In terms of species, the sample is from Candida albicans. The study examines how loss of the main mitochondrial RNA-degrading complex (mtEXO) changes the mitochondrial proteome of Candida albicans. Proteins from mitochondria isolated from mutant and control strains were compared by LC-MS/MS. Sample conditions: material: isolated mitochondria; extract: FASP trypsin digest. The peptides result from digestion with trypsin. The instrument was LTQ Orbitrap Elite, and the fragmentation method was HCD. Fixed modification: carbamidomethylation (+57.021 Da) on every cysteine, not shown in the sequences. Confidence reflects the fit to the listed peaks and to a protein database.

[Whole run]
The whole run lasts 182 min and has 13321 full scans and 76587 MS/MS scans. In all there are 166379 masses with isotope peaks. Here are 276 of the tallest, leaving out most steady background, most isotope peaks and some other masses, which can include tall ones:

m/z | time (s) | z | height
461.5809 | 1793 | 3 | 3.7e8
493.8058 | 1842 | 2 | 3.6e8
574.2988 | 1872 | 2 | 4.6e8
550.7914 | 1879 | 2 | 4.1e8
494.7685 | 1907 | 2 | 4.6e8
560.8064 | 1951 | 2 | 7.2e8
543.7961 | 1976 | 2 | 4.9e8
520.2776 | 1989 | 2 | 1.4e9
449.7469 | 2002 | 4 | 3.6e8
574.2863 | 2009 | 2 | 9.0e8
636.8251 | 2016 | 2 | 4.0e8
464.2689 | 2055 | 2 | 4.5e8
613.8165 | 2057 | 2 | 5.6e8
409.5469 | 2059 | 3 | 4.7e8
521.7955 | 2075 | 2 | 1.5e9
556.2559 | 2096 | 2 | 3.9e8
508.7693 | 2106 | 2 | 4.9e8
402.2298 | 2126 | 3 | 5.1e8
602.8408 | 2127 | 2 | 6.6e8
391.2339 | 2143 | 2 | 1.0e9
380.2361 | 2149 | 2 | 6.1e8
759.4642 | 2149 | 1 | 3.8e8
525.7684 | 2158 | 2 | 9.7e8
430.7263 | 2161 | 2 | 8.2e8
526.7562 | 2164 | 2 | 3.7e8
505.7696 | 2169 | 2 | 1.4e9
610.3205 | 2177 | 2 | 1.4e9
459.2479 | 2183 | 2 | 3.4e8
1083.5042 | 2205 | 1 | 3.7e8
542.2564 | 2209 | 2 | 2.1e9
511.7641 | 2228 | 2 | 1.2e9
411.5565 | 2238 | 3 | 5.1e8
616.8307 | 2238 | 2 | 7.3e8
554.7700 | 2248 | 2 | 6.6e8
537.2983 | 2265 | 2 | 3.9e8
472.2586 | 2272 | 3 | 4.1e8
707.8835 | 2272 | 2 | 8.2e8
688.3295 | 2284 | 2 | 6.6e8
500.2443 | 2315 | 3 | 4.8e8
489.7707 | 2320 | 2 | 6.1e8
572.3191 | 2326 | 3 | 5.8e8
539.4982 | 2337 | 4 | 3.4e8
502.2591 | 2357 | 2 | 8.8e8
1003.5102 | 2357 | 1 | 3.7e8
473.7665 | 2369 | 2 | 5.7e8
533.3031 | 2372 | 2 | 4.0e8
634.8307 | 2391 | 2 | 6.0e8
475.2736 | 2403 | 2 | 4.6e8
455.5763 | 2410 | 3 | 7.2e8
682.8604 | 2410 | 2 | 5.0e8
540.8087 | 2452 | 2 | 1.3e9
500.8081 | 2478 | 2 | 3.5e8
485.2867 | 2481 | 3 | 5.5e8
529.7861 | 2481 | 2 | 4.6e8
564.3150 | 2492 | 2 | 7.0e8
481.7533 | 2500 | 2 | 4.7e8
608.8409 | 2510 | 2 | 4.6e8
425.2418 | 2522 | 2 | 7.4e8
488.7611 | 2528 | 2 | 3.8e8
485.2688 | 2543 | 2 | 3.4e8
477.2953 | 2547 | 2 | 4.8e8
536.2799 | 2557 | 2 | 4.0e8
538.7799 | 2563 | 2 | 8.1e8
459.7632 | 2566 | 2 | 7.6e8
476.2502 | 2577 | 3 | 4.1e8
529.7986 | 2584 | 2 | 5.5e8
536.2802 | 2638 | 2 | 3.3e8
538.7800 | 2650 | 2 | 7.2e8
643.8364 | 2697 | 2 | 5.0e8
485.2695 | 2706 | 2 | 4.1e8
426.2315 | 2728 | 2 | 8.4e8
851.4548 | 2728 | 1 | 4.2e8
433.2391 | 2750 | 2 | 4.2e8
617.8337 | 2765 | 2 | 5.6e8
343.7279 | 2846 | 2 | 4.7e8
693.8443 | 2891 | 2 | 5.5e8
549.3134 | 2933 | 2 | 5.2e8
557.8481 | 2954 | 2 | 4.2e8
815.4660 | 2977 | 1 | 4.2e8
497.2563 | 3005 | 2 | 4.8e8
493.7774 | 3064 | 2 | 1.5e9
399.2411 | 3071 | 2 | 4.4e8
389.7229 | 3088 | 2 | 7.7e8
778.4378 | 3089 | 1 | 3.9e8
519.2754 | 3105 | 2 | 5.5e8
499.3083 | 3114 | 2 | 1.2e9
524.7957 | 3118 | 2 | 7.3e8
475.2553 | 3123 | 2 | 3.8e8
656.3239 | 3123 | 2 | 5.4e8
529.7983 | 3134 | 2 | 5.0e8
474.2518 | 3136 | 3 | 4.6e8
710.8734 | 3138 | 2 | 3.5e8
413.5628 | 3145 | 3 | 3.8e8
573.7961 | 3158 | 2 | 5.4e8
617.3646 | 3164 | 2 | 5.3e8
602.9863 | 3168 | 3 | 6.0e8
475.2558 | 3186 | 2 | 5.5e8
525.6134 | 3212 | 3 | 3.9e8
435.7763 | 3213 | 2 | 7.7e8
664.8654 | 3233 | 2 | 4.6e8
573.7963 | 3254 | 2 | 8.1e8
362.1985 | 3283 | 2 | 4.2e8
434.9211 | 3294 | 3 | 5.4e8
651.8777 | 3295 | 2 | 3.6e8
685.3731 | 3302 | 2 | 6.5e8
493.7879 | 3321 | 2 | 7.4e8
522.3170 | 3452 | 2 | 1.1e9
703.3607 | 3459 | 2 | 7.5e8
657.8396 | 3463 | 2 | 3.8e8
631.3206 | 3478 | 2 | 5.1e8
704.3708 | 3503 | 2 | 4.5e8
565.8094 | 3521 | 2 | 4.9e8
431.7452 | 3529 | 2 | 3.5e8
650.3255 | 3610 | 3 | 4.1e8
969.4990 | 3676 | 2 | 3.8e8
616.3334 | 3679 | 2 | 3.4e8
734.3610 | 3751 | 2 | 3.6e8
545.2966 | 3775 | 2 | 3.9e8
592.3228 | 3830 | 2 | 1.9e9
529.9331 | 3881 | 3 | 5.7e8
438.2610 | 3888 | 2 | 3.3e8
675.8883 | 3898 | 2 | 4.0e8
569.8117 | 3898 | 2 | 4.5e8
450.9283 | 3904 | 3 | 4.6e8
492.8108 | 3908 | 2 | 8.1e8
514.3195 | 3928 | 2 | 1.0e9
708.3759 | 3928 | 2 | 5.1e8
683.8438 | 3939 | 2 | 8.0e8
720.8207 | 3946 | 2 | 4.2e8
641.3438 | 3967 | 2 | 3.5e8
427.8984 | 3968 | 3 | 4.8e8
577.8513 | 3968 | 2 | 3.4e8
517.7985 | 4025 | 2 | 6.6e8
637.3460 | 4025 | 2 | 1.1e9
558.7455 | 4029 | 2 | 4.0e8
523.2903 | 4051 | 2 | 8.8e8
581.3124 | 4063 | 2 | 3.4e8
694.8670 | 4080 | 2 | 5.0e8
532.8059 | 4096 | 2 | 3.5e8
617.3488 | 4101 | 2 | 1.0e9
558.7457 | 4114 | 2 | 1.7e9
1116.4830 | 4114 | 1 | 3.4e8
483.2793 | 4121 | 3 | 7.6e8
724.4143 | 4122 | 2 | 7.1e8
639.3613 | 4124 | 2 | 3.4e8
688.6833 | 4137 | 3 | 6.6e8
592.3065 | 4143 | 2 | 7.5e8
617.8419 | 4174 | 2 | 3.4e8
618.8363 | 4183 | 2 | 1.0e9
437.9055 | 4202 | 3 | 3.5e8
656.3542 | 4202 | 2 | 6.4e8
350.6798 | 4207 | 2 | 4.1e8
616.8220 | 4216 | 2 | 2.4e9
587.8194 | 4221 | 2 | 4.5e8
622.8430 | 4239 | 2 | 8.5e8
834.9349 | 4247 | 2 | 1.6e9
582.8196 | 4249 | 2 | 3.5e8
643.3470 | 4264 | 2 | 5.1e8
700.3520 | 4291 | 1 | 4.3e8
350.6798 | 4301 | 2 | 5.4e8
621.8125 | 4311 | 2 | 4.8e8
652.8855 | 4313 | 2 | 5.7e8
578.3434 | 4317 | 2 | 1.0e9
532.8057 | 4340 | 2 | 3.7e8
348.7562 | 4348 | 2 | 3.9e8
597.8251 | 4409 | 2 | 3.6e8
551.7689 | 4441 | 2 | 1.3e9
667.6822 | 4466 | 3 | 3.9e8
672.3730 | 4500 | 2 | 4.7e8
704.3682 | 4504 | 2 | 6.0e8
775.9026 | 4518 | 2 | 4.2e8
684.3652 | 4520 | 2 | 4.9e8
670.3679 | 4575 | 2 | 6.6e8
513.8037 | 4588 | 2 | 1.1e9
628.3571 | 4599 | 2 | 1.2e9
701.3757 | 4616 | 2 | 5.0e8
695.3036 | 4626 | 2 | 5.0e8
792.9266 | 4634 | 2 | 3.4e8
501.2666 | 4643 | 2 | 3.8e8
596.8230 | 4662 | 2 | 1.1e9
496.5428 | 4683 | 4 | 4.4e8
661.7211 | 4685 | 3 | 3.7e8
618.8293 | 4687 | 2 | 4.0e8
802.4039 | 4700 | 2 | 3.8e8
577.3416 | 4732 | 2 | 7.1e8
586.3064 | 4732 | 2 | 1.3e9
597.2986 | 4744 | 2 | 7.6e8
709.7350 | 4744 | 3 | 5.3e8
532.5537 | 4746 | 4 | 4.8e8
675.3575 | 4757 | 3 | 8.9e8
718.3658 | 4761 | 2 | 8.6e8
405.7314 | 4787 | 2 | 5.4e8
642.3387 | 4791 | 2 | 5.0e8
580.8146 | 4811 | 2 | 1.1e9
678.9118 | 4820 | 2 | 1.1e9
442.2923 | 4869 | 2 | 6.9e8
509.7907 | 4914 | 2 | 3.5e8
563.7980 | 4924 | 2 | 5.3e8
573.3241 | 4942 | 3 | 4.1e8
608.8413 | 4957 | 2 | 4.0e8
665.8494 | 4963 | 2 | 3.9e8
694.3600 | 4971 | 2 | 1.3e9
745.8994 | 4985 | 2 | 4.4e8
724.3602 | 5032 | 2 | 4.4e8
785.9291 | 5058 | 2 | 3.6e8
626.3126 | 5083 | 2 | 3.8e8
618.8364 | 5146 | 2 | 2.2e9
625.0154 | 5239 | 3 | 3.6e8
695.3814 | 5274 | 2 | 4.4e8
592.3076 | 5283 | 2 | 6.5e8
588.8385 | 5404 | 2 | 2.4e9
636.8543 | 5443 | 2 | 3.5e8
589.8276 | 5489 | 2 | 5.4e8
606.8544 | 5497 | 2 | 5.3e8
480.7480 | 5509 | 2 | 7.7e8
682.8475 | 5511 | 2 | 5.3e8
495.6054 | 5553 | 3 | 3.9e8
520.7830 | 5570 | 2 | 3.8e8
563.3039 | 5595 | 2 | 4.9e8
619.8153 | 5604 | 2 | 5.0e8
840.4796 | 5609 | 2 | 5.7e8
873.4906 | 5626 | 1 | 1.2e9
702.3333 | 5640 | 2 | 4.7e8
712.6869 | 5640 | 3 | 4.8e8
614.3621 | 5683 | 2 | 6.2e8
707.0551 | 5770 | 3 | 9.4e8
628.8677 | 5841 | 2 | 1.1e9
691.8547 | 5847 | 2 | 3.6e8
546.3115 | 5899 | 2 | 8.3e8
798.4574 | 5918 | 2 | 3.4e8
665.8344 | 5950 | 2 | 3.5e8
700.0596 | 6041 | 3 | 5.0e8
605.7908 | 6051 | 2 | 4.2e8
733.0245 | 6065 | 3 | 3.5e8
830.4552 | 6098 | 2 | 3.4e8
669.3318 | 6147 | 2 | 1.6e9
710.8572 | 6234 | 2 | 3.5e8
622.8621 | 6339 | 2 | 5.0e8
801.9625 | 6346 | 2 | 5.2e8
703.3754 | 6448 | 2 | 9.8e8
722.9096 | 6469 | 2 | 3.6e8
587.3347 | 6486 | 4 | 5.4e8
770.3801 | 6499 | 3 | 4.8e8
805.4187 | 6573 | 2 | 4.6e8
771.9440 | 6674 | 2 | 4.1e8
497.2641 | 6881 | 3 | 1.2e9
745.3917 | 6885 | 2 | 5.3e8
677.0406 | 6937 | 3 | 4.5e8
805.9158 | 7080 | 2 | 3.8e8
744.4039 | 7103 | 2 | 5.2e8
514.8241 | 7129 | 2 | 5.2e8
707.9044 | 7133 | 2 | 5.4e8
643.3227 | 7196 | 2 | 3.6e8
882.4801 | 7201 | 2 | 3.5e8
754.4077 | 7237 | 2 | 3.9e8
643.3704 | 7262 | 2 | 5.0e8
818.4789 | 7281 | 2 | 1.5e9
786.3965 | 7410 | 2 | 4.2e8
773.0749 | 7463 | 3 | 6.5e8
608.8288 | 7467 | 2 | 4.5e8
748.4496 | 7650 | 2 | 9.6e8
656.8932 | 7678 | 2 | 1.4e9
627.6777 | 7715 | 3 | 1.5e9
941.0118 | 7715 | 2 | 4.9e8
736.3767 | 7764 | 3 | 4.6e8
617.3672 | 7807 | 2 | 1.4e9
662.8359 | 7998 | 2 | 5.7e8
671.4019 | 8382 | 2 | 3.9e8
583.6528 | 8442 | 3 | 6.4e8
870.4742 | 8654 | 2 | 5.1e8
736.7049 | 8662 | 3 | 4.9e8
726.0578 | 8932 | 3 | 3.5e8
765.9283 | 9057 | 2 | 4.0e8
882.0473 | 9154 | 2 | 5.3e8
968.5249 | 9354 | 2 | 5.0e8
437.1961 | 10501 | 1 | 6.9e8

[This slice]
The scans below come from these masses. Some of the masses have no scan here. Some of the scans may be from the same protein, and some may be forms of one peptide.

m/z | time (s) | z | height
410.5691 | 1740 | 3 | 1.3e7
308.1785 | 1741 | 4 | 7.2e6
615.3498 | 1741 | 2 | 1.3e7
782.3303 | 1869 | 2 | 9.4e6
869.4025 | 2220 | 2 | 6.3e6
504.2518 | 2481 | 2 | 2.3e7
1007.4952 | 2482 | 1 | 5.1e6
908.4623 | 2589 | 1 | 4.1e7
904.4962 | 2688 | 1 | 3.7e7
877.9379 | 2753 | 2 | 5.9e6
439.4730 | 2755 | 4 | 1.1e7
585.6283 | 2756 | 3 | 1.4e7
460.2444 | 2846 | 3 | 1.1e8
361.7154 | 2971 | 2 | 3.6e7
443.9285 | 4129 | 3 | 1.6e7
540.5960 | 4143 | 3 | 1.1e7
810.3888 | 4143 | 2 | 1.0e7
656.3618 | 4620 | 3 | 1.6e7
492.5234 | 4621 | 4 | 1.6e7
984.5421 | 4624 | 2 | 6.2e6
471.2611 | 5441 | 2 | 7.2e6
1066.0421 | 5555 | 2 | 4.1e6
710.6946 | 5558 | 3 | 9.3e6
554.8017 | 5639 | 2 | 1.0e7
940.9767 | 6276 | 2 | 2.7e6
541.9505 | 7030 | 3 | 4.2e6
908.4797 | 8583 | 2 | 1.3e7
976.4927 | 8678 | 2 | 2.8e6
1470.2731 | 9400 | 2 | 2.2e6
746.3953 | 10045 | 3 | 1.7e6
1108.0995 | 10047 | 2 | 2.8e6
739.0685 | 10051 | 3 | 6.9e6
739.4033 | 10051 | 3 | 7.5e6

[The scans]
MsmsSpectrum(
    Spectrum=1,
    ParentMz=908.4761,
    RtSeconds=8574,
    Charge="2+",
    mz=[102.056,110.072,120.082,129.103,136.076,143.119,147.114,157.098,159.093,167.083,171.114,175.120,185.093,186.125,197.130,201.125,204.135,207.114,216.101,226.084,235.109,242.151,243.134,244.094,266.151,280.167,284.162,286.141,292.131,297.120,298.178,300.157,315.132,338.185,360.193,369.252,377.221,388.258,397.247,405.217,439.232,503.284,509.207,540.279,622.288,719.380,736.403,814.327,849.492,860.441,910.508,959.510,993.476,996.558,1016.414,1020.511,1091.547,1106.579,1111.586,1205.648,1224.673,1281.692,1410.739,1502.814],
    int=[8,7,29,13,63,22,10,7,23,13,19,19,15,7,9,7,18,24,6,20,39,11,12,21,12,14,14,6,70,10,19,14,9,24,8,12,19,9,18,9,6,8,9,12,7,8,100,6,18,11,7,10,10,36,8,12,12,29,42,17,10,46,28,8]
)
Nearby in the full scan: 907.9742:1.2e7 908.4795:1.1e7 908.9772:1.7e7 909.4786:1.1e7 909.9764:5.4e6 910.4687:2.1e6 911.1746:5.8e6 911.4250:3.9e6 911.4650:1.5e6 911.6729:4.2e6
Interpreted peaks: 102.056 is E immonium, 120.082 is F immonium, 136.076 is Y immonium, 143.119 is int. GL-CO, 171.114 is int. GL, 175.120 is y1, 197.130 is int. PV, 201.125 is int. VT, 207.114 is a2, 235.109 is b2, 242.151 is int. AGL, 243.134 is int. LE, 280.167 is int. PVT-H2O, 286.141 is int. GLD, 292.131 is b3, 298.178 is int. PVT, 300.157 is int. GLE, 338.185 is y2, 377.221 is a4, 405.217 is b4, 439.232 is y3, 540.279 is y4, 719.380 is y6-NH3, 736.403 is y6, 849.492 is y7, 996.558 is y8, 1111.586 is y9, 1224.673 is y10, 1281.692 is y11, 1410.739 is y12
Assignment: YAGLEGLDFIPVTTYR isolated at M+1
ID confidence: 99%
Other candidates: nothing close

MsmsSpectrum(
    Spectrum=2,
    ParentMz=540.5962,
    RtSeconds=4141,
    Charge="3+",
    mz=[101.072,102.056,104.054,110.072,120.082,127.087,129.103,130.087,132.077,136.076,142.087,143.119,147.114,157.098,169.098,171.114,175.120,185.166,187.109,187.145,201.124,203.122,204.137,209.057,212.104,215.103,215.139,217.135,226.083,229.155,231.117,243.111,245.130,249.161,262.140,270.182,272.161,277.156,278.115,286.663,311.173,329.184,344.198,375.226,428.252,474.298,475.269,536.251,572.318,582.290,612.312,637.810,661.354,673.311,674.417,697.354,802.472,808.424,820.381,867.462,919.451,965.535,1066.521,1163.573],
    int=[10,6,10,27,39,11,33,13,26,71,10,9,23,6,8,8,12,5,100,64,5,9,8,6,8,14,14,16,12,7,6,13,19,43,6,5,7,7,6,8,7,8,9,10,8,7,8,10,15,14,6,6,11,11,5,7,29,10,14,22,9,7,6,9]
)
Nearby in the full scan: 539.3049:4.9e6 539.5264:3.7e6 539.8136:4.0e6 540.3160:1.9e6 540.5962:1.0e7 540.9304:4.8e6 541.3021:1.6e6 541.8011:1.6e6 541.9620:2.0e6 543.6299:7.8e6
Interpreted peaks: 101.072 is Q immonium, 110.072 is H immonium, 120.082 is F immonium, 129.103 is y1-H2O, 130.087 is y1-NH3, 147.114 is y1, 187.109 is a2, 204.137 is y2, 215.103 is b2, 344.198 is int. PFV, 536.251 is y5, 582.290 is y10^2, 637.810 is y11-NH3^2, 673.311 is y6, 820.381 is y7, 919.451 is y8, 1066.521 is y9, 1163.573 is y10
Assignment: DVNQPFVFHCTAGK
ID confidence: 99%
Other candidates: nothing close
Likely also present: LYGATVVLDK [z=2] - 262.140 is y2, 277.156 is b2, 375.226 is y3, 474.298 is y4, 802.472 is y8, 965.535 is y9

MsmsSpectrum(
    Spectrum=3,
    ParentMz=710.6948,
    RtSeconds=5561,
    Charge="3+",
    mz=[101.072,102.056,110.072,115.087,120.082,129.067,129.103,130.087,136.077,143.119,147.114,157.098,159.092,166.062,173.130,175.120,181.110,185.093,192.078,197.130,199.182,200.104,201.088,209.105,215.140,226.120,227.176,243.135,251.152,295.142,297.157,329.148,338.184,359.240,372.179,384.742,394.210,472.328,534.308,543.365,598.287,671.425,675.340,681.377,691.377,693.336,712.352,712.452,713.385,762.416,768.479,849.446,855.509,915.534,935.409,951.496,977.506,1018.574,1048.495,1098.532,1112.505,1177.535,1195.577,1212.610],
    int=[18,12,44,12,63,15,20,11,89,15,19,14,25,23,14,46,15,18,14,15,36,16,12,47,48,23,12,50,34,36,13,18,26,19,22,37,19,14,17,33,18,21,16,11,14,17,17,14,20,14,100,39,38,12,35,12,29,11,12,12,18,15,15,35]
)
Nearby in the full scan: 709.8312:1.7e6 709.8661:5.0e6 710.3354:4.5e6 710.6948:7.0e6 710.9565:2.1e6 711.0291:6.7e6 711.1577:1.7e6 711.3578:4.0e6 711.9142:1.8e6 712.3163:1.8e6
Interpreted peaks: 101.072 is Q immonium, 110.072 is H immonium, 120.082 is F immonium, 136.077 is Y immonium, 175.120 is y1, 251.152 is b2, 297.157 is int. PQA, 338.184 is b3, 359.240 is y3, 384.742 is y7^2, 472.328 is y4, 534.308 is b5, 543.365 is y5, 671.425 is y6, 681.377 is b6, 768.479 is y7, 855.509 is y8, 1018.574 is y9, 1112.505 is b10
Assignment: IHSPVFSNDDYSPQAIAIR
ID confidence: 99%
Other candidates: nothing close
Likely also present: LEEIGQMWEER [z=2] - 243.135 is b2, 372.179 is b3, 935.409 is y7, 1048.495 is y8, 1177.535 is y9

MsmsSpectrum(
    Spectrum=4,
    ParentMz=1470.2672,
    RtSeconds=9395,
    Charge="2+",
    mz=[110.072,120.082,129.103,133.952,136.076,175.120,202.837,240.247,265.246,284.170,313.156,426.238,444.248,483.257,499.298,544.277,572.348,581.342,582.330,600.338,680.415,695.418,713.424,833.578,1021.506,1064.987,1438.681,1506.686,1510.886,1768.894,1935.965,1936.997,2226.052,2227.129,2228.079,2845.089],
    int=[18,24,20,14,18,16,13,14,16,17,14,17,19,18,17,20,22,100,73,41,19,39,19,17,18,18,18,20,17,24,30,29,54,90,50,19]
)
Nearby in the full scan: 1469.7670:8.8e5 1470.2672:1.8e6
Interpreted peaks: 110.072 is H immonium, 120.082 is F immonium, 129.103 is a2, 284.170 is y2, 544.277 is int. PLAFD, 572.348 is a7, 581.342 is y5, 582.330 is b7-H2O, 600.338 is b7, 680.415 is y6, 695.418 is b8-H2O, 713.424 is b8, 2227.129 is y20
Assignment: GVTGTLAIPLAFDSEN(deam)PFEEGLVPVTHK
ID confidence: 50%
Other candidates: GVTGTLAIPLAFDSENPFEEGLVPVTHK isolated at M+1 10%

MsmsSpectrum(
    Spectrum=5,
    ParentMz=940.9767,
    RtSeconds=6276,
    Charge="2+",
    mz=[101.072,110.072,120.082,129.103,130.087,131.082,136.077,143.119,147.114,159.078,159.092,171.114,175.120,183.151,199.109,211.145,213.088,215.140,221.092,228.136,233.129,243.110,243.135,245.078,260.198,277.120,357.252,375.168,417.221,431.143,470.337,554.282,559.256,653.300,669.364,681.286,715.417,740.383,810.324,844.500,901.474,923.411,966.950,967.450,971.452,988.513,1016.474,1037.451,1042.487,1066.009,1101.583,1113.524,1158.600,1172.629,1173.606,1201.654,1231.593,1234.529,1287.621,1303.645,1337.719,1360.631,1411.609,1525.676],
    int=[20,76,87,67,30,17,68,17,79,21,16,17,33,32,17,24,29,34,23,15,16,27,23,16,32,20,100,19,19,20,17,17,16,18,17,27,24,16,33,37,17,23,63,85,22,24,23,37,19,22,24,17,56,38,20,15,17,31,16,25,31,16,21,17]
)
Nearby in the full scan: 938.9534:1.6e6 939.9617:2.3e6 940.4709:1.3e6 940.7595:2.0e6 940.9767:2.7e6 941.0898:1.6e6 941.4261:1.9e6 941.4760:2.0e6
Interpreted peaks: 110.072 is H immonium, 129.103 is y1-H2O, 130.087 is y1-NH3, 136.077 is Y immonium, 147.114 is y1, 159.078 is a2, 260.198 is y2, 357.252 is y3, 375.168 is int. NPY, 431.143 is b4, 470.337 is y4, 669.364 is y11^2, 681.286 is b6, 810.324 is b7, 844.500 is y7, 923.411 is b8, 1037.451 is b9, 1337.719 is y11, 1411.609 is b12
Assignment: ADDELHELNPYNLPLK
ID confidence: 99%
Other candidates: nothing close

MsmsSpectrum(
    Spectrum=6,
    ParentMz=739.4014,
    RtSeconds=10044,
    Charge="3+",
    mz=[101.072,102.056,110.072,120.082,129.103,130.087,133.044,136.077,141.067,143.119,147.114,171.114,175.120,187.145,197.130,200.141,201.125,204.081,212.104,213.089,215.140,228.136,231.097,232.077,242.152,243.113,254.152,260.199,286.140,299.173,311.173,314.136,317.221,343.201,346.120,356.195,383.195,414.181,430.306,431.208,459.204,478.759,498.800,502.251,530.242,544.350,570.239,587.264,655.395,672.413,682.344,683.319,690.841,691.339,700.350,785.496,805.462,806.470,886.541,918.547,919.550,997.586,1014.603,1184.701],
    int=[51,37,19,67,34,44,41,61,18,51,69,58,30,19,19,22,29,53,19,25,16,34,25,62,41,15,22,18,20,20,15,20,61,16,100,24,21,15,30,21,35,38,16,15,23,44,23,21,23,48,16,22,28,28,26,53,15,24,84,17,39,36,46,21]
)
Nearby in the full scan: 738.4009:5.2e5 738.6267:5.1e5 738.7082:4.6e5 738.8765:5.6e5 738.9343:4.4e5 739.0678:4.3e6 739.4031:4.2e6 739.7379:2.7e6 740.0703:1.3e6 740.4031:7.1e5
Interpreted peaks: 101.072 is Q immonium, 102.056 is E immonium, 129.103 is y1-H2O, 130.087 is y1-NH3, 133.044 is a1, 143.119 is int. GL-CO, 147.114 is y1, 171.114 is int. GL, 187.145 is int. LT-CO, 197.130 is int. LT-H2O, 200.141 is int. NI-CO, 204.081 is a2, 213.089 is int. TE-H2O, 215.140 is int. LT, 228.136 is int. NI, 231.097 is int. TE, 232.077 is b2, 242.152 is int. LQ, 260.199 is y2, 299.173 is int. ANI, 317.221 is y3, 343.201 is int. LQT, 346.120 is b3, 356.195 is int. LQN, 430.306 is y4, 431.208 is a4, 459.204 is b4, 498.800 is y9-H2O^2, 502.251 is a5, 530.242 is b5, 544.350 is y5, 570.239 is b6-NH3, 587.264 is b6, 672.413 is y6, 682.344 is b7-H2O, 683.319 is b7-NH3, 700.350 is b7, 785.496 is y7, 886.541 is y8, 997.586 is y9-NH3, 1014.603 is y9, 1184.701 is y11
Assignment: CANIAGLTETGLQTLQNLGIK isolated at M+1
ID confidence: 99%
Other candidates: nothing close

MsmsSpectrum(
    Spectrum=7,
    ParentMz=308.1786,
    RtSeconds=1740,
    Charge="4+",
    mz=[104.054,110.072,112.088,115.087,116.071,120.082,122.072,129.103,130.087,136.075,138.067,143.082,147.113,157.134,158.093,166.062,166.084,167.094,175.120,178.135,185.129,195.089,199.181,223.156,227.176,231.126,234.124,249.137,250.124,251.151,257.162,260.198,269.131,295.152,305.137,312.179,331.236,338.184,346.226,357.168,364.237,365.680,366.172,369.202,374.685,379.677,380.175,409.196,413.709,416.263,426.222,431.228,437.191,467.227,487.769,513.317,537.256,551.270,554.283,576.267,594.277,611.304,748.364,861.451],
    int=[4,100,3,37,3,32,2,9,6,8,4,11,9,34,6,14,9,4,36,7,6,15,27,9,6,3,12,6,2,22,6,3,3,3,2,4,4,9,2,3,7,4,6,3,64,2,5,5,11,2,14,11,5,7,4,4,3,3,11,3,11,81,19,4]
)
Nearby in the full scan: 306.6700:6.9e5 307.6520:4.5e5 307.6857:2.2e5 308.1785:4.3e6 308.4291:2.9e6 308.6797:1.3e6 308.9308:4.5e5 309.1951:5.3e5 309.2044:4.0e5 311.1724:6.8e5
Interpreted peaks: 110.072 is H immonium, 112.088 is R-NH3 immonium, 115.087 is a2, 143.082 is b2, 157.134 is int. AL-CO, 158.093 is y1-NH3, 167.094 is int. HG-CO, 175.120 is y1, 185.129 is int. AL, 195.089 is int. HG, 199.181 is int. LI-CO, 223.156 is int. LH-CO, 227.176 is int. LI, 250.124 is y7^3, 251.151 is int. LH, 269.131 is y5-NH3^2, 295.152 is y2-NH3, 312.179 is y2, 364.237 is int. ILH, 366.172 is y7-NH3^2, 369.202 is y3, 374.685 is y7^2, 409.196 is y4-NH3, 426.222 is y4, 431.228 is y8^2, 487.769 is y9^2, 537.256 is y5-NH3, 554.283 is y5, 594.277 is y6-NH3, 611.304 is y6, 748.364 is y7, 861.451 is y8
Assignment: AALILHGQGGHR
ID confidence: 99%
Other candidates: nothing close

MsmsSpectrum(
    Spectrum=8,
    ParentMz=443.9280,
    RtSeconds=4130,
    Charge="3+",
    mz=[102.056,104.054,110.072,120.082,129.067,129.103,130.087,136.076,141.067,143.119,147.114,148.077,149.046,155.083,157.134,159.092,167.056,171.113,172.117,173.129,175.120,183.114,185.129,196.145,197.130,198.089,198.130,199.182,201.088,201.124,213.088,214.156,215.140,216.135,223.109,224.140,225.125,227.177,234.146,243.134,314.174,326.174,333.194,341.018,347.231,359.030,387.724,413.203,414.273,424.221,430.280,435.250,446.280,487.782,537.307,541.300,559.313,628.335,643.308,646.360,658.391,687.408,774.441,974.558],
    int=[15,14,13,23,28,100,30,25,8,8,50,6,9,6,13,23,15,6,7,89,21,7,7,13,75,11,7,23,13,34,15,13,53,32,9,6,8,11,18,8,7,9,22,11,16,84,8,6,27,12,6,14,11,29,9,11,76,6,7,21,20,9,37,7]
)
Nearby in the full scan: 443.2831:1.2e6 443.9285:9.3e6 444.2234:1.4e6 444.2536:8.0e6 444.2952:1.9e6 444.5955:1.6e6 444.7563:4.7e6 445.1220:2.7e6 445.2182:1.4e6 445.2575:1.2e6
Interpreted peaks: 102.056 is a1, 129.103 is y1-H2O, 130.087 is y1-NH3, 147.114 is y1, 215.140 is a2, 216.135 is y2-H2O, 225.125 is b2-H2O, 234.146 is y2, 243.134 is b2, 326.174 is int. PDL, 347.231 is y3, 387.724 is y7^2, 413.203 is int. PDLS, 487.782 is y9^2, 541.300 is y5-H2O, 559.313 is y5, 687.408 is y6, 774.441 is y7, 974.558 is y9
Assignment: EIISLSKPDLSK
ID confidence: 99%
Other candidates: nothing close

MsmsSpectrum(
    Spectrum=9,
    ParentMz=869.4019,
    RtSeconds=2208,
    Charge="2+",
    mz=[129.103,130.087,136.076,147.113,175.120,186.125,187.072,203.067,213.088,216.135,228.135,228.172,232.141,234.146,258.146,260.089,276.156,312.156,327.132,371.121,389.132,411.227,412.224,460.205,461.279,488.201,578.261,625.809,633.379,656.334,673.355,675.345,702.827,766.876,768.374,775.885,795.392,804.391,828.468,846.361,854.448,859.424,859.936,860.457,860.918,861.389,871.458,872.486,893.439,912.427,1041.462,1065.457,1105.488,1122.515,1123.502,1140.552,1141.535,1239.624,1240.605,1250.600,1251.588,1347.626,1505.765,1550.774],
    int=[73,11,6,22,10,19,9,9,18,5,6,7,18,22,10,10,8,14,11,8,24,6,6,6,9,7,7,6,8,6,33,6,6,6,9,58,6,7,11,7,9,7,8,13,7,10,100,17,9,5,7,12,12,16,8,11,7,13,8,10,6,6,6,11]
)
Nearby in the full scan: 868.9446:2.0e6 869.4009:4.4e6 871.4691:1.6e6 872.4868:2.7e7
Interpreted peaks: 129.103 is y1-H2O, 130.087 is y1-NH3, 136.076 is Y immonium, 147.113 is y1, 203.067 is b2, 216.135 is y2-H2O, 234.146 is y2, 260.089 is b3, 327.132 is int. PDN, 371.121 is b4-H2O, 389.132 is b4, 460.205 is a5, 461.279 is y4, 488.201 is b5, 625.809 is y11^2, 656.334 is y6-NH3, 673.355 is y6, 675.345 is y12^2, 768.374 is y14^2, 893.439 is y8, 1065.457 is b10, 1105.488 is y10-NH3, 1122.515 is y10, 1250.600 is y11
Assignment: SDGEVKNDGYPDNLSK
ID confidence: 99%
Other candidates: nothing close

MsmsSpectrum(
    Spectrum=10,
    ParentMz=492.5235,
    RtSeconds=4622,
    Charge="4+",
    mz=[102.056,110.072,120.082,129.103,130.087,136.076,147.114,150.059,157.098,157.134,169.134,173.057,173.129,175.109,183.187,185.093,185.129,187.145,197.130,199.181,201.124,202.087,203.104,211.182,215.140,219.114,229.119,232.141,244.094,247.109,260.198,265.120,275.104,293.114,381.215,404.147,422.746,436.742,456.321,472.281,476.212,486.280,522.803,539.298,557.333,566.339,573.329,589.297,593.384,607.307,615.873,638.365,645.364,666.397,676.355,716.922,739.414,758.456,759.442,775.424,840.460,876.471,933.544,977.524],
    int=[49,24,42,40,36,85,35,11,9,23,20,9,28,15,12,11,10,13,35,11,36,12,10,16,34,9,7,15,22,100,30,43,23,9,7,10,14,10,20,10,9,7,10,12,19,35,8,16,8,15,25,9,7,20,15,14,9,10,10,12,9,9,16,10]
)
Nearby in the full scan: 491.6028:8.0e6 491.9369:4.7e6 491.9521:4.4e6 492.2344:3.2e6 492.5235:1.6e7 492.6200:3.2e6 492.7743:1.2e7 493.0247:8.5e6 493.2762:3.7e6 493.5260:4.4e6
Interpreted peaks: 102.056 is a1, 110.072 is H immonium, 129.103 is y1-H2O, 130.087 is y1-NH3, 136.076 is Y immonium, 147.114 is y1, 260.198 is y2, 265.120 is a2, 275.104 is b2-H2O, 293.114 is b2, 404.147 is b3-H2O, 456.321 is y4, 472.281 is y8-H2O^2, 557.333 is y10-H2O^2, 566.339 is y10^2, 593.384 is y5, 615.873 is y11^2, 666.397 is y12^2, 716.922 is y13^2
Assignment: EYELTTVGLRPDHPVLK
ID confidence: 99%
Other candidates: nothing close

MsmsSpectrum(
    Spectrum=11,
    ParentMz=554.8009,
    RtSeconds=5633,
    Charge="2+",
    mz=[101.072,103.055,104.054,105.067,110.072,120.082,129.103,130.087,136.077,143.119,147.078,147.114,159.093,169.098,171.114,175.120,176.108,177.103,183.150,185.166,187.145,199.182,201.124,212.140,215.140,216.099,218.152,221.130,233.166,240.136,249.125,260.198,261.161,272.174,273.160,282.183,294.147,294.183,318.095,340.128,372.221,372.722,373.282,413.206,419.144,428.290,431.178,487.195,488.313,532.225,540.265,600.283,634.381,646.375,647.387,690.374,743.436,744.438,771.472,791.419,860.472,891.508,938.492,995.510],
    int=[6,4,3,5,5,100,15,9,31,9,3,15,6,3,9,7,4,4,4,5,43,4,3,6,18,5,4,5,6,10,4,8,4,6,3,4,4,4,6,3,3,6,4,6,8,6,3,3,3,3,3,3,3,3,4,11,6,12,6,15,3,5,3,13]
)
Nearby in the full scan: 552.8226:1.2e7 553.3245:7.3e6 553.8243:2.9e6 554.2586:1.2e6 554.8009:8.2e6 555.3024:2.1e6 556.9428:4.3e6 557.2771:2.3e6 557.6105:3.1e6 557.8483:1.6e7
Interpreted peaks: 120.082 is F immonium, 129.103 is y1-H2O, 130.087 is y1-NH3, 143.119 is a2, 147.114 is y1, 171.114 is b2, 260.198 is y2, 318.095 is int. SDD, 373.282 is y3, 419.144 is int. TSDD, 431.178 is int. SDDI, 488.313 is y4, 690.374 is y6, 791.419 is y7, 938.492 is y8, 995.510 is y9
Assignment: LGFTSDDILK
ID confidence: 99%
Other candidates: nothing close

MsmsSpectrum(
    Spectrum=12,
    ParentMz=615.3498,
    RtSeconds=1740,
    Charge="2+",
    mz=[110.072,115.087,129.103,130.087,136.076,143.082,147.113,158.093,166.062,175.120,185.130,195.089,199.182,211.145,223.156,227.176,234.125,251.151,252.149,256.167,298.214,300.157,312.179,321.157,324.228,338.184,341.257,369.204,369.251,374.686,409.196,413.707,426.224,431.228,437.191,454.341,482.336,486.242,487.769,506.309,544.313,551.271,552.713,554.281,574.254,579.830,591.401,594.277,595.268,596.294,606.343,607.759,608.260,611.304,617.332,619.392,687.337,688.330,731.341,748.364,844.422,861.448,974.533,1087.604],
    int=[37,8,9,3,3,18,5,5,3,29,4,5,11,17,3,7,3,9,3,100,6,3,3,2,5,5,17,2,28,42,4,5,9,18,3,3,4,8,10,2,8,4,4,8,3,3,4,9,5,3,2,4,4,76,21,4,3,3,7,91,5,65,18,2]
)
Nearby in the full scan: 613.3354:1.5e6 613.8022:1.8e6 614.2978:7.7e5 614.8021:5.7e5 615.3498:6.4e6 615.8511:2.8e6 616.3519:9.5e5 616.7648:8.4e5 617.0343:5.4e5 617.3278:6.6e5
The same neutral mass as scan 7, in a different charge state and at about the same time. Shared peaks include scan 7's y4, y5, y6, y7, y7^2, y8, y8^2 and y9^2.
Interpreted peaks: 110.072 is H immonium, 115.087 is a2, 143.082 is b2, 158.093 is y1-NH3, 175.120 is y1, 185.130 is int. AL, 195.089 is int. HG, 199.182 is int. LI-CO, 223.156 is int. LH-CO, 227.176 is int. LI, 251.151 is int. LH, 256.167 is b3, 298.214 is int. ALI, 312.179 is y2, 341.257 is a4, 369.204 is y3, 369.251 is b4, 374.686 is y7^2, 409.196 is y4-NH3, 426.224 is y4, 431.228 is y8^2, 454.341 is a5, 482.336 is b5, 487.769 is y9^2, 544.313 is y10^2, 554.281 is y5, 579.830 is y11^2, 591.401 is a6, 594.277 is y6-NH3, 606.343 is prec-H2O^2, 611.304 is y6, 619.392 is b6, 731.341 is y7-NH3, 748.364 is y7, 844.422 is y8-NH3, 861.448 is y8, 974.533 is y9
Assignment: AALILHGQGGHR
ID confidence: 99%
Other candidates: nothing close

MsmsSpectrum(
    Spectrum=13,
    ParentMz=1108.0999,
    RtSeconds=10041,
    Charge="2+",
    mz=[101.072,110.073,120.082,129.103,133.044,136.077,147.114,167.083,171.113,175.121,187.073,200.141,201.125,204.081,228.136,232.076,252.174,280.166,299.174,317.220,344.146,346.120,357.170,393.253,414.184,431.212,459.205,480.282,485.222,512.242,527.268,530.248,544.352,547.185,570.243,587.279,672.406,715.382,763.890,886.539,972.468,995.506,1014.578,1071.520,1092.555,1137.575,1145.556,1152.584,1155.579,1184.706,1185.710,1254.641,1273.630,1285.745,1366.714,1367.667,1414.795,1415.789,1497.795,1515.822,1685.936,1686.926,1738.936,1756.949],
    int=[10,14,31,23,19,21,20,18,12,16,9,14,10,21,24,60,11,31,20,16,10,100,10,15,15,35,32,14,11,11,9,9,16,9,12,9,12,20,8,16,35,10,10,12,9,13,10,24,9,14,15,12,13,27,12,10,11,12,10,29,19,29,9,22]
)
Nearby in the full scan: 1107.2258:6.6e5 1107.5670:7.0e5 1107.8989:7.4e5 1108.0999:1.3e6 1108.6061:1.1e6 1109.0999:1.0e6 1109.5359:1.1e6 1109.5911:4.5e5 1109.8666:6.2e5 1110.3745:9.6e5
Interpreted peaks: 101.072 is Q immonium, 129.103 is y1-H2O, 133.044 is a1, 147.114 is y1, 171.113 is int. GL, 200.141 is int. NI-CO, 204.081 is a2, 228.136 is int. NI, 232.076 is b2, 299.174 is int. ANI, 317.220 is y3, 346.120 is b3, 431.212 is a4, 459.205 is b4, 530.248 is b5, 544.352 is y5, 570.243 is b6-NH3, 672.406 is y6, 886.539 is y8, 1184.706 is y11, 1185.710 is y11 iso1, 1285.745 is y12, 1414.795 is y13, 1415.789 is y13 iso1, 1685.936 is y16, 1686.926 is y16 iso1
Assignment: CANIAGLTETGLQTLQNLGIK
ID confidence: 99%
Other candidates: nothing close

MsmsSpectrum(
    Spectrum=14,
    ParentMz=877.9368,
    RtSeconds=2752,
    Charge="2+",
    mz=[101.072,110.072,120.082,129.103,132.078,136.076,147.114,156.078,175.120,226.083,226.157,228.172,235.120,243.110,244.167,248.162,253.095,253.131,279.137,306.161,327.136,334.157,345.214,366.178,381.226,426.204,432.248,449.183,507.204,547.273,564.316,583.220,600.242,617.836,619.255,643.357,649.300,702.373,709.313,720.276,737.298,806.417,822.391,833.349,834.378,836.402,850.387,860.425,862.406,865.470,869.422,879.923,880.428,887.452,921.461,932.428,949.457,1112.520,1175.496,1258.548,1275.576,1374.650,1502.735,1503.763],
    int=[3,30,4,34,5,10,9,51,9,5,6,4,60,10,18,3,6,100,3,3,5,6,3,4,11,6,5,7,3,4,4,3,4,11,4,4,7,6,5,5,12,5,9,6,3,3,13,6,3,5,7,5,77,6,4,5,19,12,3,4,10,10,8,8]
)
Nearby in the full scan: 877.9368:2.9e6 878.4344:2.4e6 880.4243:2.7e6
Interpreted peaks: 101.072 is Q immonium, 110.072 is H immonium, 136.076 is Y immonium, 156.078 is y1, 226.083 is b2-NH3, 226.157 is int. KP, 228.172 is int. VK, 235.120 is y2-H2O, 243.110 is b2, 253.095 is int. DH, 253.131 is y2, 327.136 is int. YY, 366.178 is int. DHL, 381.226 is y3, 426.204 is int. VYY, 583.220 is b5-NH3, 600.242 is b5, 643.357 is y5, 720.276 is b6-NH3, 737.298 is b6, 806.417 is y6, 822.391 is a7, 833.349 is b7-NH3, 850.387 is b7, 869.422 is prec-NH3^2, 921.461 is a8, 932.428 is b8-NH3, 949.457 is b8, 1112.520 is b9, 1258.548 is b10-NH3, 1275.576 is b10, 1374.650 is b11, 1502.735 is b12
Assignment: NQNQDHLVYYVKPH
ID confidence: 99%
Other candidates: nothing close

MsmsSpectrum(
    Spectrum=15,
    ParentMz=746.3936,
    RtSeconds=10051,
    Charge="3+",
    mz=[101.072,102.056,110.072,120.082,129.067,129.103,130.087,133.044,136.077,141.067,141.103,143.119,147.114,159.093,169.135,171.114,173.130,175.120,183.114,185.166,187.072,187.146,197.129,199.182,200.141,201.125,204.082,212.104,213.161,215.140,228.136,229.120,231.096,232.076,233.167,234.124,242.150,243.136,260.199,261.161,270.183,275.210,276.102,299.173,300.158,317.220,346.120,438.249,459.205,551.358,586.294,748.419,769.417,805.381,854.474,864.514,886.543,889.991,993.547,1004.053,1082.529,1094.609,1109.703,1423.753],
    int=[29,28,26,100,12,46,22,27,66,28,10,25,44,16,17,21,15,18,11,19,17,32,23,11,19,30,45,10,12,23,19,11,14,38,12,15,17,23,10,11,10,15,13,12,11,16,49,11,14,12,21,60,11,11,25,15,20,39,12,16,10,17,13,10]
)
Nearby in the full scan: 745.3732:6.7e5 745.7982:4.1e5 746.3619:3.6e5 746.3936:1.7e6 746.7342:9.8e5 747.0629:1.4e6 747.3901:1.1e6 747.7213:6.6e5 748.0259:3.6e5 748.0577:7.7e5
Interpreted peaks: 101.072 is Q immonium, 129.103 is y1-H2O, 130.087 is y1-NH3, 133.044 is a1, 147.114 is y1, 204.082 is a2, 232.076 is b2, 242.150 is int. IAG, 260.199 is y2, 299.173 is int. ANI, 317.220 is y3, 346.120 is b3, 459.205 is b4, 769.417 is y14^2, 854.474 is y16^2, 886.543 is y8, 889.991 is y17^2
Assignment: CANIAGLTETGLQTLQNLGIK plus a sodium ion in place of a proton (+21.982 Da), site not determined
ID confidence: 40%
Other candidates: nothing close

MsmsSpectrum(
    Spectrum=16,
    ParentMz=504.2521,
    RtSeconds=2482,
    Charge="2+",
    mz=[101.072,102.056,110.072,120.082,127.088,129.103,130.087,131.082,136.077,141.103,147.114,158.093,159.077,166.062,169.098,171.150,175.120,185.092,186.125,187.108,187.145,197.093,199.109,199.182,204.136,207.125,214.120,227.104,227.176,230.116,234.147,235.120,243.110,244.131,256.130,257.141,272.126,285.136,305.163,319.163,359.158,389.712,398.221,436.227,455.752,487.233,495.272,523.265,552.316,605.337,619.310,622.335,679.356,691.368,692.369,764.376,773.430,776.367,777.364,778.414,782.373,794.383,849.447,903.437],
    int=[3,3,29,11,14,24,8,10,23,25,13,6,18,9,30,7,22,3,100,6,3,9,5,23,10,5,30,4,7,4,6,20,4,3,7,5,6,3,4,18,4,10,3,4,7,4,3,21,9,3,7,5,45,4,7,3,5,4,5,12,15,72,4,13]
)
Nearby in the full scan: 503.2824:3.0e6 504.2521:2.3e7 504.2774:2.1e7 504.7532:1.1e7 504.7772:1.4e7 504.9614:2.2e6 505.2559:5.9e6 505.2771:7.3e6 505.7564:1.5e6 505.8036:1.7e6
Interpreted peaks: 120.082 is F immonium, 158.093 is y1-NH3, 169.098 is int. VS-H2O, 175.120 is y1, 186.125 is a2, 187.108 is int. VS, 197.093 is b2-NH3, 214.120 is b2, 244.131 is int. GVS, 272.126 is int. VDG, 305.163 is y2-NH3, 359.158 is int. DGVS, 523.265 is y4, 622.335 is y5, 679.356 is y6, 776.367 is y7-H2O, 777.364 is y7-NH3, 794.383 is y7
Assignment: NVDGVSNFR
ID confidence: 99%
Other candidates: nothing close

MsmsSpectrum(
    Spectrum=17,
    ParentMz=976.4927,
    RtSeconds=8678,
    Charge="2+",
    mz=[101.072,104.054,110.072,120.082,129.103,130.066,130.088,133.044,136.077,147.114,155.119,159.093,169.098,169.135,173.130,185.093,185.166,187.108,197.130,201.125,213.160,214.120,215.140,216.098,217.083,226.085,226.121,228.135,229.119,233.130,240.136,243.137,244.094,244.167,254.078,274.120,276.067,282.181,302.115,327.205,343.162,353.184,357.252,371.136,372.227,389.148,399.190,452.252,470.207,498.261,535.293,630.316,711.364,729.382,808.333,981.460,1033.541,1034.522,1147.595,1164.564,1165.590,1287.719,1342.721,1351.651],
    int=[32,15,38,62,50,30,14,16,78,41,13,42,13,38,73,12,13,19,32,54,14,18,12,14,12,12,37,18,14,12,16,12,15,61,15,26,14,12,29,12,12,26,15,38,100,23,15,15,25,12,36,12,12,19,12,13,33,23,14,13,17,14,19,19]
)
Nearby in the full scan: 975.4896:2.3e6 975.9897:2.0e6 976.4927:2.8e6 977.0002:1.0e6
Interpreted peaks: 129.103 is y1-H2O, 130.088 is y1-NH3, 136.077 is Y immonium, 147.114 is y1, 159.093 is W immonium, 244.167 is y2, 274.120 is a2, 302.115 is b2, 357.252 is y3, 371.136 is b3-H2O, 389.148 is b3, 470.207 is b4-H2O
Assignment: DWSVLSVYGTEDEIIPK isolated at M+1
ID confidence: 65%
Other candidates: nothing close

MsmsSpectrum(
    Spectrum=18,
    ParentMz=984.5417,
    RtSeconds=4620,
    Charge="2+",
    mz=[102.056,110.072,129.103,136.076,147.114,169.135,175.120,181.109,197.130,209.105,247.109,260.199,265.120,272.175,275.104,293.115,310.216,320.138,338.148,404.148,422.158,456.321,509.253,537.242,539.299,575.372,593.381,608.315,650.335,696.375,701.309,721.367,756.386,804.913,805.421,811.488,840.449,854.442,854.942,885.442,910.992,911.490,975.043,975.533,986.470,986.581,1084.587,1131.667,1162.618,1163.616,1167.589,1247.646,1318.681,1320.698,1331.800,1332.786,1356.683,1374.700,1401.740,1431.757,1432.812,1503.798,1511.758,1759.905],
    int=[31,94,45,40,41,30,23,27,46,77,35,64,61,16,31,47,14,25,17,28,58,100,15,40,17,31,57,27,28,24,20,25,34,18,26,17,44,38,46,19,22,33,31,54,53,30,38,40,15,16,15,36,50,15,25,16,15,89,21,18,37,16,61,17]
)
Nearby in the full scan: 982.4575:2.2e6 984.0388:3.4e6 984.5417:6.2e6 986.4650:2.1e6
Interpreted peaks: 102.056 is a1, 110.072 is H immonium, 129.103 is y1-H2O, 136.076 is Y immonium, 147.114 is y1, 169.135 is int. PV-CO, 197.130 is int. PV, 260.199 is y2, 265.120 is a2, 275.104 is b2-H2O, 293.115 is b2, 310.216 is int. PVL, 404.148 is b3-H2O, 422.158 is b3, 456.321 is y4, 593.381 is y5, 756.386 is b13^2, 804.913 is b14^2, 805.421 is b14^2 iso1, 854.442 is b15^2, 854.942 is b15^2 iso1, 910.992 is b16^2, 911.490 is b16^2 iso1, 975.043 is prec-H2O^2, 975.533 is prec-NH3^2, 1131.667 is y10, 1162.618 is b10, 1163.616 is b10 iso1, 1331.800 is y12, 1356.683 is b12-H2O, 1374.700 is b12, 1511.758 is b13
Assignment: EYELTTVGLRPDHPVLK isolated at M+1
ID confidence: 99%
Other candidates: nothing close

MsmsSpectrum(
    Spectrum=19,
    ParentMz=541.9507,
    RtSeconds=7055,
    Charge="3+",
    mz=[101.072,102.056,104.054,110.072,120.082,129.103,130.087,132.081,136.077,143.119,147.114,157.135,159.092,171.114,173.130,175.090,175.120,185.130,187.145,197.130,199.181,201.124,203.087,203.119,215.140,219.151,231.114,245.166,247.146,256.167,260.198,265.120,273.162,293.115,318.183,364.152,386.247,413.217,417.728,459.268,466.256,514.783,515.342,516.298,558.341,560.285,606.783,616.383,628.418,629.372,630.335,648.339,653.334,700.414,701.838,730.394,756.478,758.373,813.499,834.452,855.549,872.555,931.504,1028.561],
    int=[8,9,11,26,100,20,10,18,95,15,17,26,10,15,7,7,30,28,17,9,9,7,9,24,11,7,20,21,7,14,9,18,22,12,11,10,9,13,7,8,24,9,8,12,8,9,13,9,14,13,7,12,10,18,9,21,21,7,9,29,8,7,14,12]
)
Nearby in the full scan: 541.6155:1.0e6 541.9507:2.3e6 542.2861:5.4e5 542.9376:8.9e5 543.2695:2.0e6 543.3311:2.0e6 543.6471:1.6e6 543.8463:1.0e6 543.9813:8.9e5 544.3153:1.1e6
Interpreted peaks: 102.056 is E immonium, 104.054 is M immonium, 110.072 is H immonium, 120.082 is F immonium, 129.103 is y1-H2O, 130.087 is y1-NH3, 136.077 is Y immonium, 147.114 is y1, 265.120 is a2, 293.115 is b2, 318.183 is int. GLF, 364.152 is b3, 413.217 is y3, 560.285 is y4, 730.394 is y6
Assignment: YEAMLATIGLFHEK isolated at M+1
ID confidence: 85%
Other candidates: nothing close

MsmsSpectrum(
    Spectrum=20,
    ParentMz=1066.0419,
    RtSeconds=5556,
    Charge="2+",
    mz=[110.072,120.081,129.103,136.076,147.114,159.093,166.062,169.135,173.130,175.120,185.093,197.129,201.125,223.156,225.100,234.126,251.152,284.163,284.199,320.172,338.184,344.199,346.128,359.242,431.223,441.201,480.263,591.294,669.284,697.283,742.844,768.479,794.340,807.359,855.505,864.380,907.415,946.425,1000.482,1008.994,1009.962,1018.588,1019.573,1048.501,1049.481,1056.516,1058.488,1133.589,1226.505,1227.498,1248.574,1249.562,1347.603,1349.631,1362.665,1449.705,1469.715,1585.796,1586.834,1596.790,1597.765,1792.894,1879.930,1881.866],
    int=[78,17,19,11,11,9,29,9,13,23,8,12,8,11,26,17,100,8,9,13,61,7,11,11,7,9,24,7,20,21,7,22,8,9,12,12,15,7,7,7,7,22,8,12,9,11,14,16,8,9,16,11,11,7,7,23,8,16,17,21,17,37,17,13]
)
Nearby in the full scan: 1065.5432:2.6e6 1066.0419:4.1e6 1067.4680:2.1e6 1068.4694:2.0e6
Interpreted peaks: 110.072 is H immonium, 120.081 is F immonium, 136.076 is Y immonium, 169.135 is int. PV-CO, 175.120 is y1, 185.093 is int. SP, 197.129 is int. PV, 223.156 is a2, 225.100 is int. HS, 251.152 is b2, 284.163 is int. SPV, 320.172 is b3-H2O, 338.184 is b3, 344.199 is int. PVF, 359.242 is y3, 768.479 is y7, 855.505 is y8, 1000.482 is y18-NH3^2, 1008.994 is y18^2, 1018.588 is y9, 1133.589 is y10, 1362.665 is y12, 1449.705 is y13, 1596.790 is y14, 1792.894 is y16, 1879.930 is y17
Assignment: IHSPVFSNDDYSPQAIAIR isolated at M+1
ID confidence: 99%
Other candidates: nothing close

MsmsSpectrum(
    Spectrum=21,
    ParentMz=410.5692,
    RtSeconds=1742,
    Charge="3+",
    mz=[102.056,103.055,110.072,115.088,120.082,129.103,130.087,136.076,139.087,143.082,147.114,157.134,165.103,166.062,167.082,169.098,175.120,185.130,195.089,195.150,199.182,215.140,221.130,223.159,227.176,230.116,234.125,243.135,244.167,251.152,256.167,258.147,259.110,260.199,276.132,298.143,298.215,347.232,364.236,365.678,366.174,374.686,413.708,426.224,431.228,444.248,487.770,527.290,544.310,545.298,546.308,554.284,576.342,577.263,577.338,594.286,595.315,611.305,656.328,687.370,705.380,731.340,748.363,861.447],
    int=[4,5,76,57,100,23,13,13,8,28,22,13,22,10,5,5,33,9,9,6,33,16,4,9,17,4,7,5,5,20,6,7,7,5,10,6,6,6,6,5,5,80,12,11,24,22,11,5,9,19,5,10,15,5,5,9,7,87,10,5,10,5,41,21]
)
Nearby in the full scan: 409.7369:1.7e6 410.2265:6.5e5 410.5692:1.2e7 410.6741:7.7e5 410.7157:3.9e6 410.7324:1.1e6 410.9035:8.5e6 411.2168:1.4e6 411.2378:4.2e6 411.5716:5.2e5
The same neutral mass as scan 7, in a different charge state and at about the same time. Recurring here: that scan's y4, y5, y6, y7, y7^2, y8, y8^2 and y9^2.
Interpreted peaks: 110.072 is H immonium, 115.088 is a2, 143.082 is b2, 157.134 is int. AL-CO, 175.120 is y1, 185.130 is int. AL, 195.089 is int. HG, 199.182 is int. LI-CO, 223.159 is int. LH-CO, 227.176 is int. LI, 251.152 is int. LH, 256.167 is b3, 298.215 is int. ALI, 364.236 is int. ILH, 366.174 is y7-NH3^2, 374.686 is y7^2, 426.224 is y4, 431.228 is y8^2, 487.770 is y9^2, 544.310 is y10^2, 554.284 is y5, 611.305 is y6, 731.340 is y7-NH3, 748.363 is y7, 861.447 is y8
Assignment: AALILHGQGGHR
ID confidence: 99%
Other candidates: nothing close

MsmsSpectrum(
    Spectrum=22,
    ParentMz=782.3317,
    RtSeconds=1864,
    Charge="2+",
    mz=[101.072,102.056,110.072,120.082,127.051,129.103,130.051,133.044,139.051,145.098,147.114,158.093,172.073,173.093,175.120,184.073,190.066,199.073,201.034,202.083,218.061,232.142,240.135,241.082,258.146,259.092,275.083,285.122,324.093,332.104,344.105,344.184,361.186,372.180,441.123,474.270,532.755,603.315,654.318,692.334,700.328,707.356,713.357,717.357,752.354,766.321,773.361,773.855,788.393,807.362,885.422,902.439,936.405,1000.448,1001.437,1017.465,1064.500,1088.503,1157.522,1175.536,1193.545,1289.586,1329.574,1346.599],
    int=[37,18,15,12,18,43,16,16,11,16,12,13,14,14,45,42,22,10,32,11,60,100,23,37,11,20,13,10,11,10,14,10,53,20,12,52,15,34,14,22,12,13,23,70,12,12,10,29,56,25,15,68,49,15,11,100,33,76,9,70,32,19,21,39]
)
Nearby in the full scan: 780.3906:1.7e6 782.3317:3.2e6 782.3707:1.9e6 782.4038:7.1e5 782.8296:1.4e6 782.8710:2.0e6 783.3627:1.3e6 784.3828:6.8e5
Interpreted peaks: 102.056 is E immonium, 133.044 is C(cam) immonium, 158.093 is y1-NH3, 172.073 is int. GN, 175.120 is y1, 184.073 is int. NS-H2O, 190.066 is a2, 202.083 is int. NS, 218.061 is b2, 232.142 is y2, 275.083 is b3, 332.104 is int. CGN, 361.186 is y3, 372.180 is int. ELE, 474.270 is y4, 603.315 is y5, 700.328 is y6-NH3, 717.357 is y6, 788.393 is y7, 902.439 is y8, 1000.448 is y9-NH3, 1017.465 is y9, 1088.503 is y10, 1157.522 is y11-H2O, 1175.536 is y11, 1289.586 is y12, 1329.574 is y13-NH3, 1346.599 is y13
Assignment: GCGNSADNANELEGR
ID confidence: 99%
Other candidates: nothing close

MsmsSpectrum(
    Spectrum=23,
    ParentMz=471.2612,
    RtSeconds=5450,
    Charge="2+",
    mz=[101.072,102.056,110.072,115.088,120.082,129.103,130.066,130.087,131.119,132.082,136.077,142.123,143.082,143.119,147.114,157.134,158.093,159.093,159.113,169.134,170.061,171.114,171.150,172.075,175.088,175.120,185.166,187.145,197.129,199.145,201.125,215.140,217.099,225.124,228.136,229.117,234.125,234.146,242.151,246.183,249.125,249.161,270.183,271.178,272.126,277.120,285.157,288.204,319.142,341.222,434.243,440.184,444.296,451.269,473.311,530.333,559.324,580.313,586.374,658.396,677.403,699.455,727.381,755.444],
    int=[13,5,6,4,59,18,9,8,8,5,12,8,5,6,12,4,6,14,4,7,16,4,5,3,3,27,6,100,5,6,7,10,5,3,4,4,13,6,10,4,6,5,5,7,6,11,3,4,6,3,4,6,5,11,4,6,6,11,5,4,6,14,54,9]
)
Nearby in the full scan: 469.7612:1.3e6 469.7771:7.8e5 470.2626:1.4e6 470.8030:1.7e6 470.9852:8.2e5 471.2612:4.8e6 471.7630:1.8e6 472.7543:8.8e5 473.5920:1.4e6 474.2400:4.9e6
Interpreted peaks: 102.056 is E immonium, 120.082 is F immonium, 136.077 is Y immonium, 158.093 is y1-NH3, 175.120 is y1, 187.145 is a2, 197.129 is b2-H2O, 215.140 is b2, 249.125 is int. FE-CO, 271.178 is y2-NH3, 277.120 is int. FE, 288.204 is y2, 434.243 is y3-NH3, 440.184 is int. FEY, 451.269 is y3, 580.313 is y4, 727.381 is y5
Assignment: TIFEYIR
ID confidence: 99%
Other candidates: nothing close
Likely also present: WPVDLVGR [z=2] - 444.296 is y4, 559.324 is y5, 658.396 is y6, 755.444 is y7

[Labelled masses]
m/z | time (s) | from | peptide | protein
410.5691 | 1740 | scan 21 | AALILHGQGGHR | Tyrosine specific protein phosphatases domain-containing protein (A0A1D8PN11)
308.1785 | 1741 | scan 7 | AALILHGQGGHR | Tyrosine specific protein phosphatases domain-containing protein (A0A1D8PN11)
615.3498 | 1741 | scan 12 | AALILHGQGGHR | Tyrosine specific protein phosphatases domain-containing protein (A0A1D8PN11)
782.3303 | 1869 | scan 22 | GCGNSADNANELEGR | Tyrosine specific protein phosphatases domain-containing protein (A0A1D8PN11)
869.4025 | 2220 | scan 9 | SDGEVKNDGYPDNLSK | Tyrosine specific protein phosphatases domain-containing protein (A0A1D8PN11)
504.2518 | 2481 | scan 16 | NVDGVSNFR | Tyrosine specific protein phosphatases domain-containing protein (A0A1D8PN11)
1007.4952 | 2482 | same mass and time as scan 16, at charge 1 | NVDGVSNFR | Tyrosine specific protein phosphatases domain-containing protein (A0A1D8PN11)
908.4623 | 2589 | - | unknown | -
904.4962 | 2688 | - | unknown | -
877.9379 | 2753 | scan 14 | NQNQDHLVYYVKPH | Tyrosine specific protein phosphatases domain-containing protein (A0A1D8PN11)
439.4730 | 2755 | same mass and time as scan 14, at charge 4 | NQNQDHLVYYVKPH | Tyrosine specific protein phosphatases domain-containing protein (A0A1D8PN11)
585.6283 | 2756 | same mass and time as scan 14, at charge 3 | NQNQDHLVYYVKPH | Tyrosine specific protein phosphatases domain-containing protein (A0A1D8PN11)
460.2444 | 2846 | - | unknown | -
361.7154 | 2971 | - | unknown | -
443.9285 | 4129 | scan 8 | EIISLSKPDLSK | Tyrosine specific protein phosphatases domain-containing protein (A0A1D8PN11)
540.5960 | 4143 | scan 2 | DVNQPFVFHCTAGK | Tyrosine specific protein phosphatases domain-containing protein (A0A1D8PN11)
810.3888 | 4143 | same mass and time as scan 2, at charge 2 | DVNQPFVFHCTAGK | Tyrosine specific protein phosphatases domain-containing protein (A0A1D8PN11)
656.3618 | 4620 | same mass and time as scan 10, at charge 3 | EYELTTVGLRPDHPVLK | Tyrosine specific protein phosphatases domain-containing protein (A0A1D8PN11)
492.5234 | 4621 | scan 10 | EYELTTVGLRPDHPVLK | Tyrosine specific protein phosphatases domain-containing protein (A0A1D8PN11)
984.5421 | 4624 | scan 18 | EYELTTVGLRPDHPVLK isolated at M+1 | Tyrosine specific protein phosphatases domain-containing protein (A0A1D8PN11)
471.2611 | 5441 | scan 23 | TIFEYIR | Tyrosine specific protein phosphatases domain-containing protein (A0A1D8PN11)
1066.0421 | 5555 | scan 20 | IHSPVFSNDDYSPQAIAIR isolated at M+1 | Tyrosine specific protein phosphatases domain-containing protein (A0A1D8PN11)
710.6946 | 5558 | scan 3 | IHSPVFSNDDYSPQAIAIR | Tyrosine specific protein phosphatases domain-containing protein (A0A1D8PN11)
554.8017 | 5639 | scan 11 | LGFTSDDILK | Tyrosine specific protein phosphatases domain-containing protein (A0A1D8PN11)
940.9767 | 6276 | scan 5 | ADDELHELNPYNLPLK | Tyrosine specific protein phosphatases domain-containing protein (A0A1D8PN11)
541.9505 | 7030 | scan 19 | YEAMLATIGLFHEK isolated at M+1 | Tyrosine specific protein phosphatases domain-containing protein (A0A1D8PN11)
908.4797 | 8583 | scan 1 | YAGLEGLDFIPVTTYR isolated at M+1 | Tyrosine specific protein phosphatases domain-containing protein (A0A1D8PN11)
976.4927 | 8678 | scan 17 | DWSVLSVYGTEDEIIPK isolated at M+1 (uncertain) | Tyrosine specific protein phosphatases domain-containing protein (A0A1D8PN11), if the peptide is right
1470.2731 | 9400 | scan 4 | GVTGTLAIPLAFDSEN(deam)PFEEGLVPVTHK (only a guess) | Tyrosine specific protein phosphatases domain-containing protein (A0A1D8PN11), if the peptide is right
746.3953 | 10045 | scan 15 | CANIAGLTETGLQTLQNLGIK plus a sodium ion in place of a proton (+21.982 Da), site not determined (only a guess) | Tyrosine specific protein phosphatases domain-containing protein (A0A1D8PN11), if the peptide is right
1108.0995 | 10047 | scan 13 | CANIAGLTETGLQTLQNLGIK | Tyrosine specific protein phosphatases domain-containing protein (A0A1D8PN11)
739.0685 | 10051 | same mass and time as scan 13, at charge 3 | CANIAGLTETGLQTLQNLGIK | Tyrosine specific protein phosphatases domain-containing protein (A0A1D8PN11)
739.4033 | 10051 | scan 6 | CANIAGLTETGLQTLQNLGIK isolated at M+1 | Tyrosine specific protein phosphatases domain-containing protein (A0A1D8PN11)

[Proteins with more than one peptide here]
- Scans 1, 2, 3, 5, 6, 7, 8, 9, 10, 11, 12, 13, 14, 16, 18, 19, 20, 21, 22 and 23: 15 peptides of Tyrosine specific protein phosphatases domain-containing protein (CAALFM_C500750CA, A0A1D8PN11). These scans cover residues 49-60, 87-101, 184-199, 212-223, 283-298, 341-349, 373-386, 391-411, 418-433, 439-457, 485-505, 529-545, 593-606 and 618-627 of its 660 residues. Scans 4, 15 and 17 may belong here too.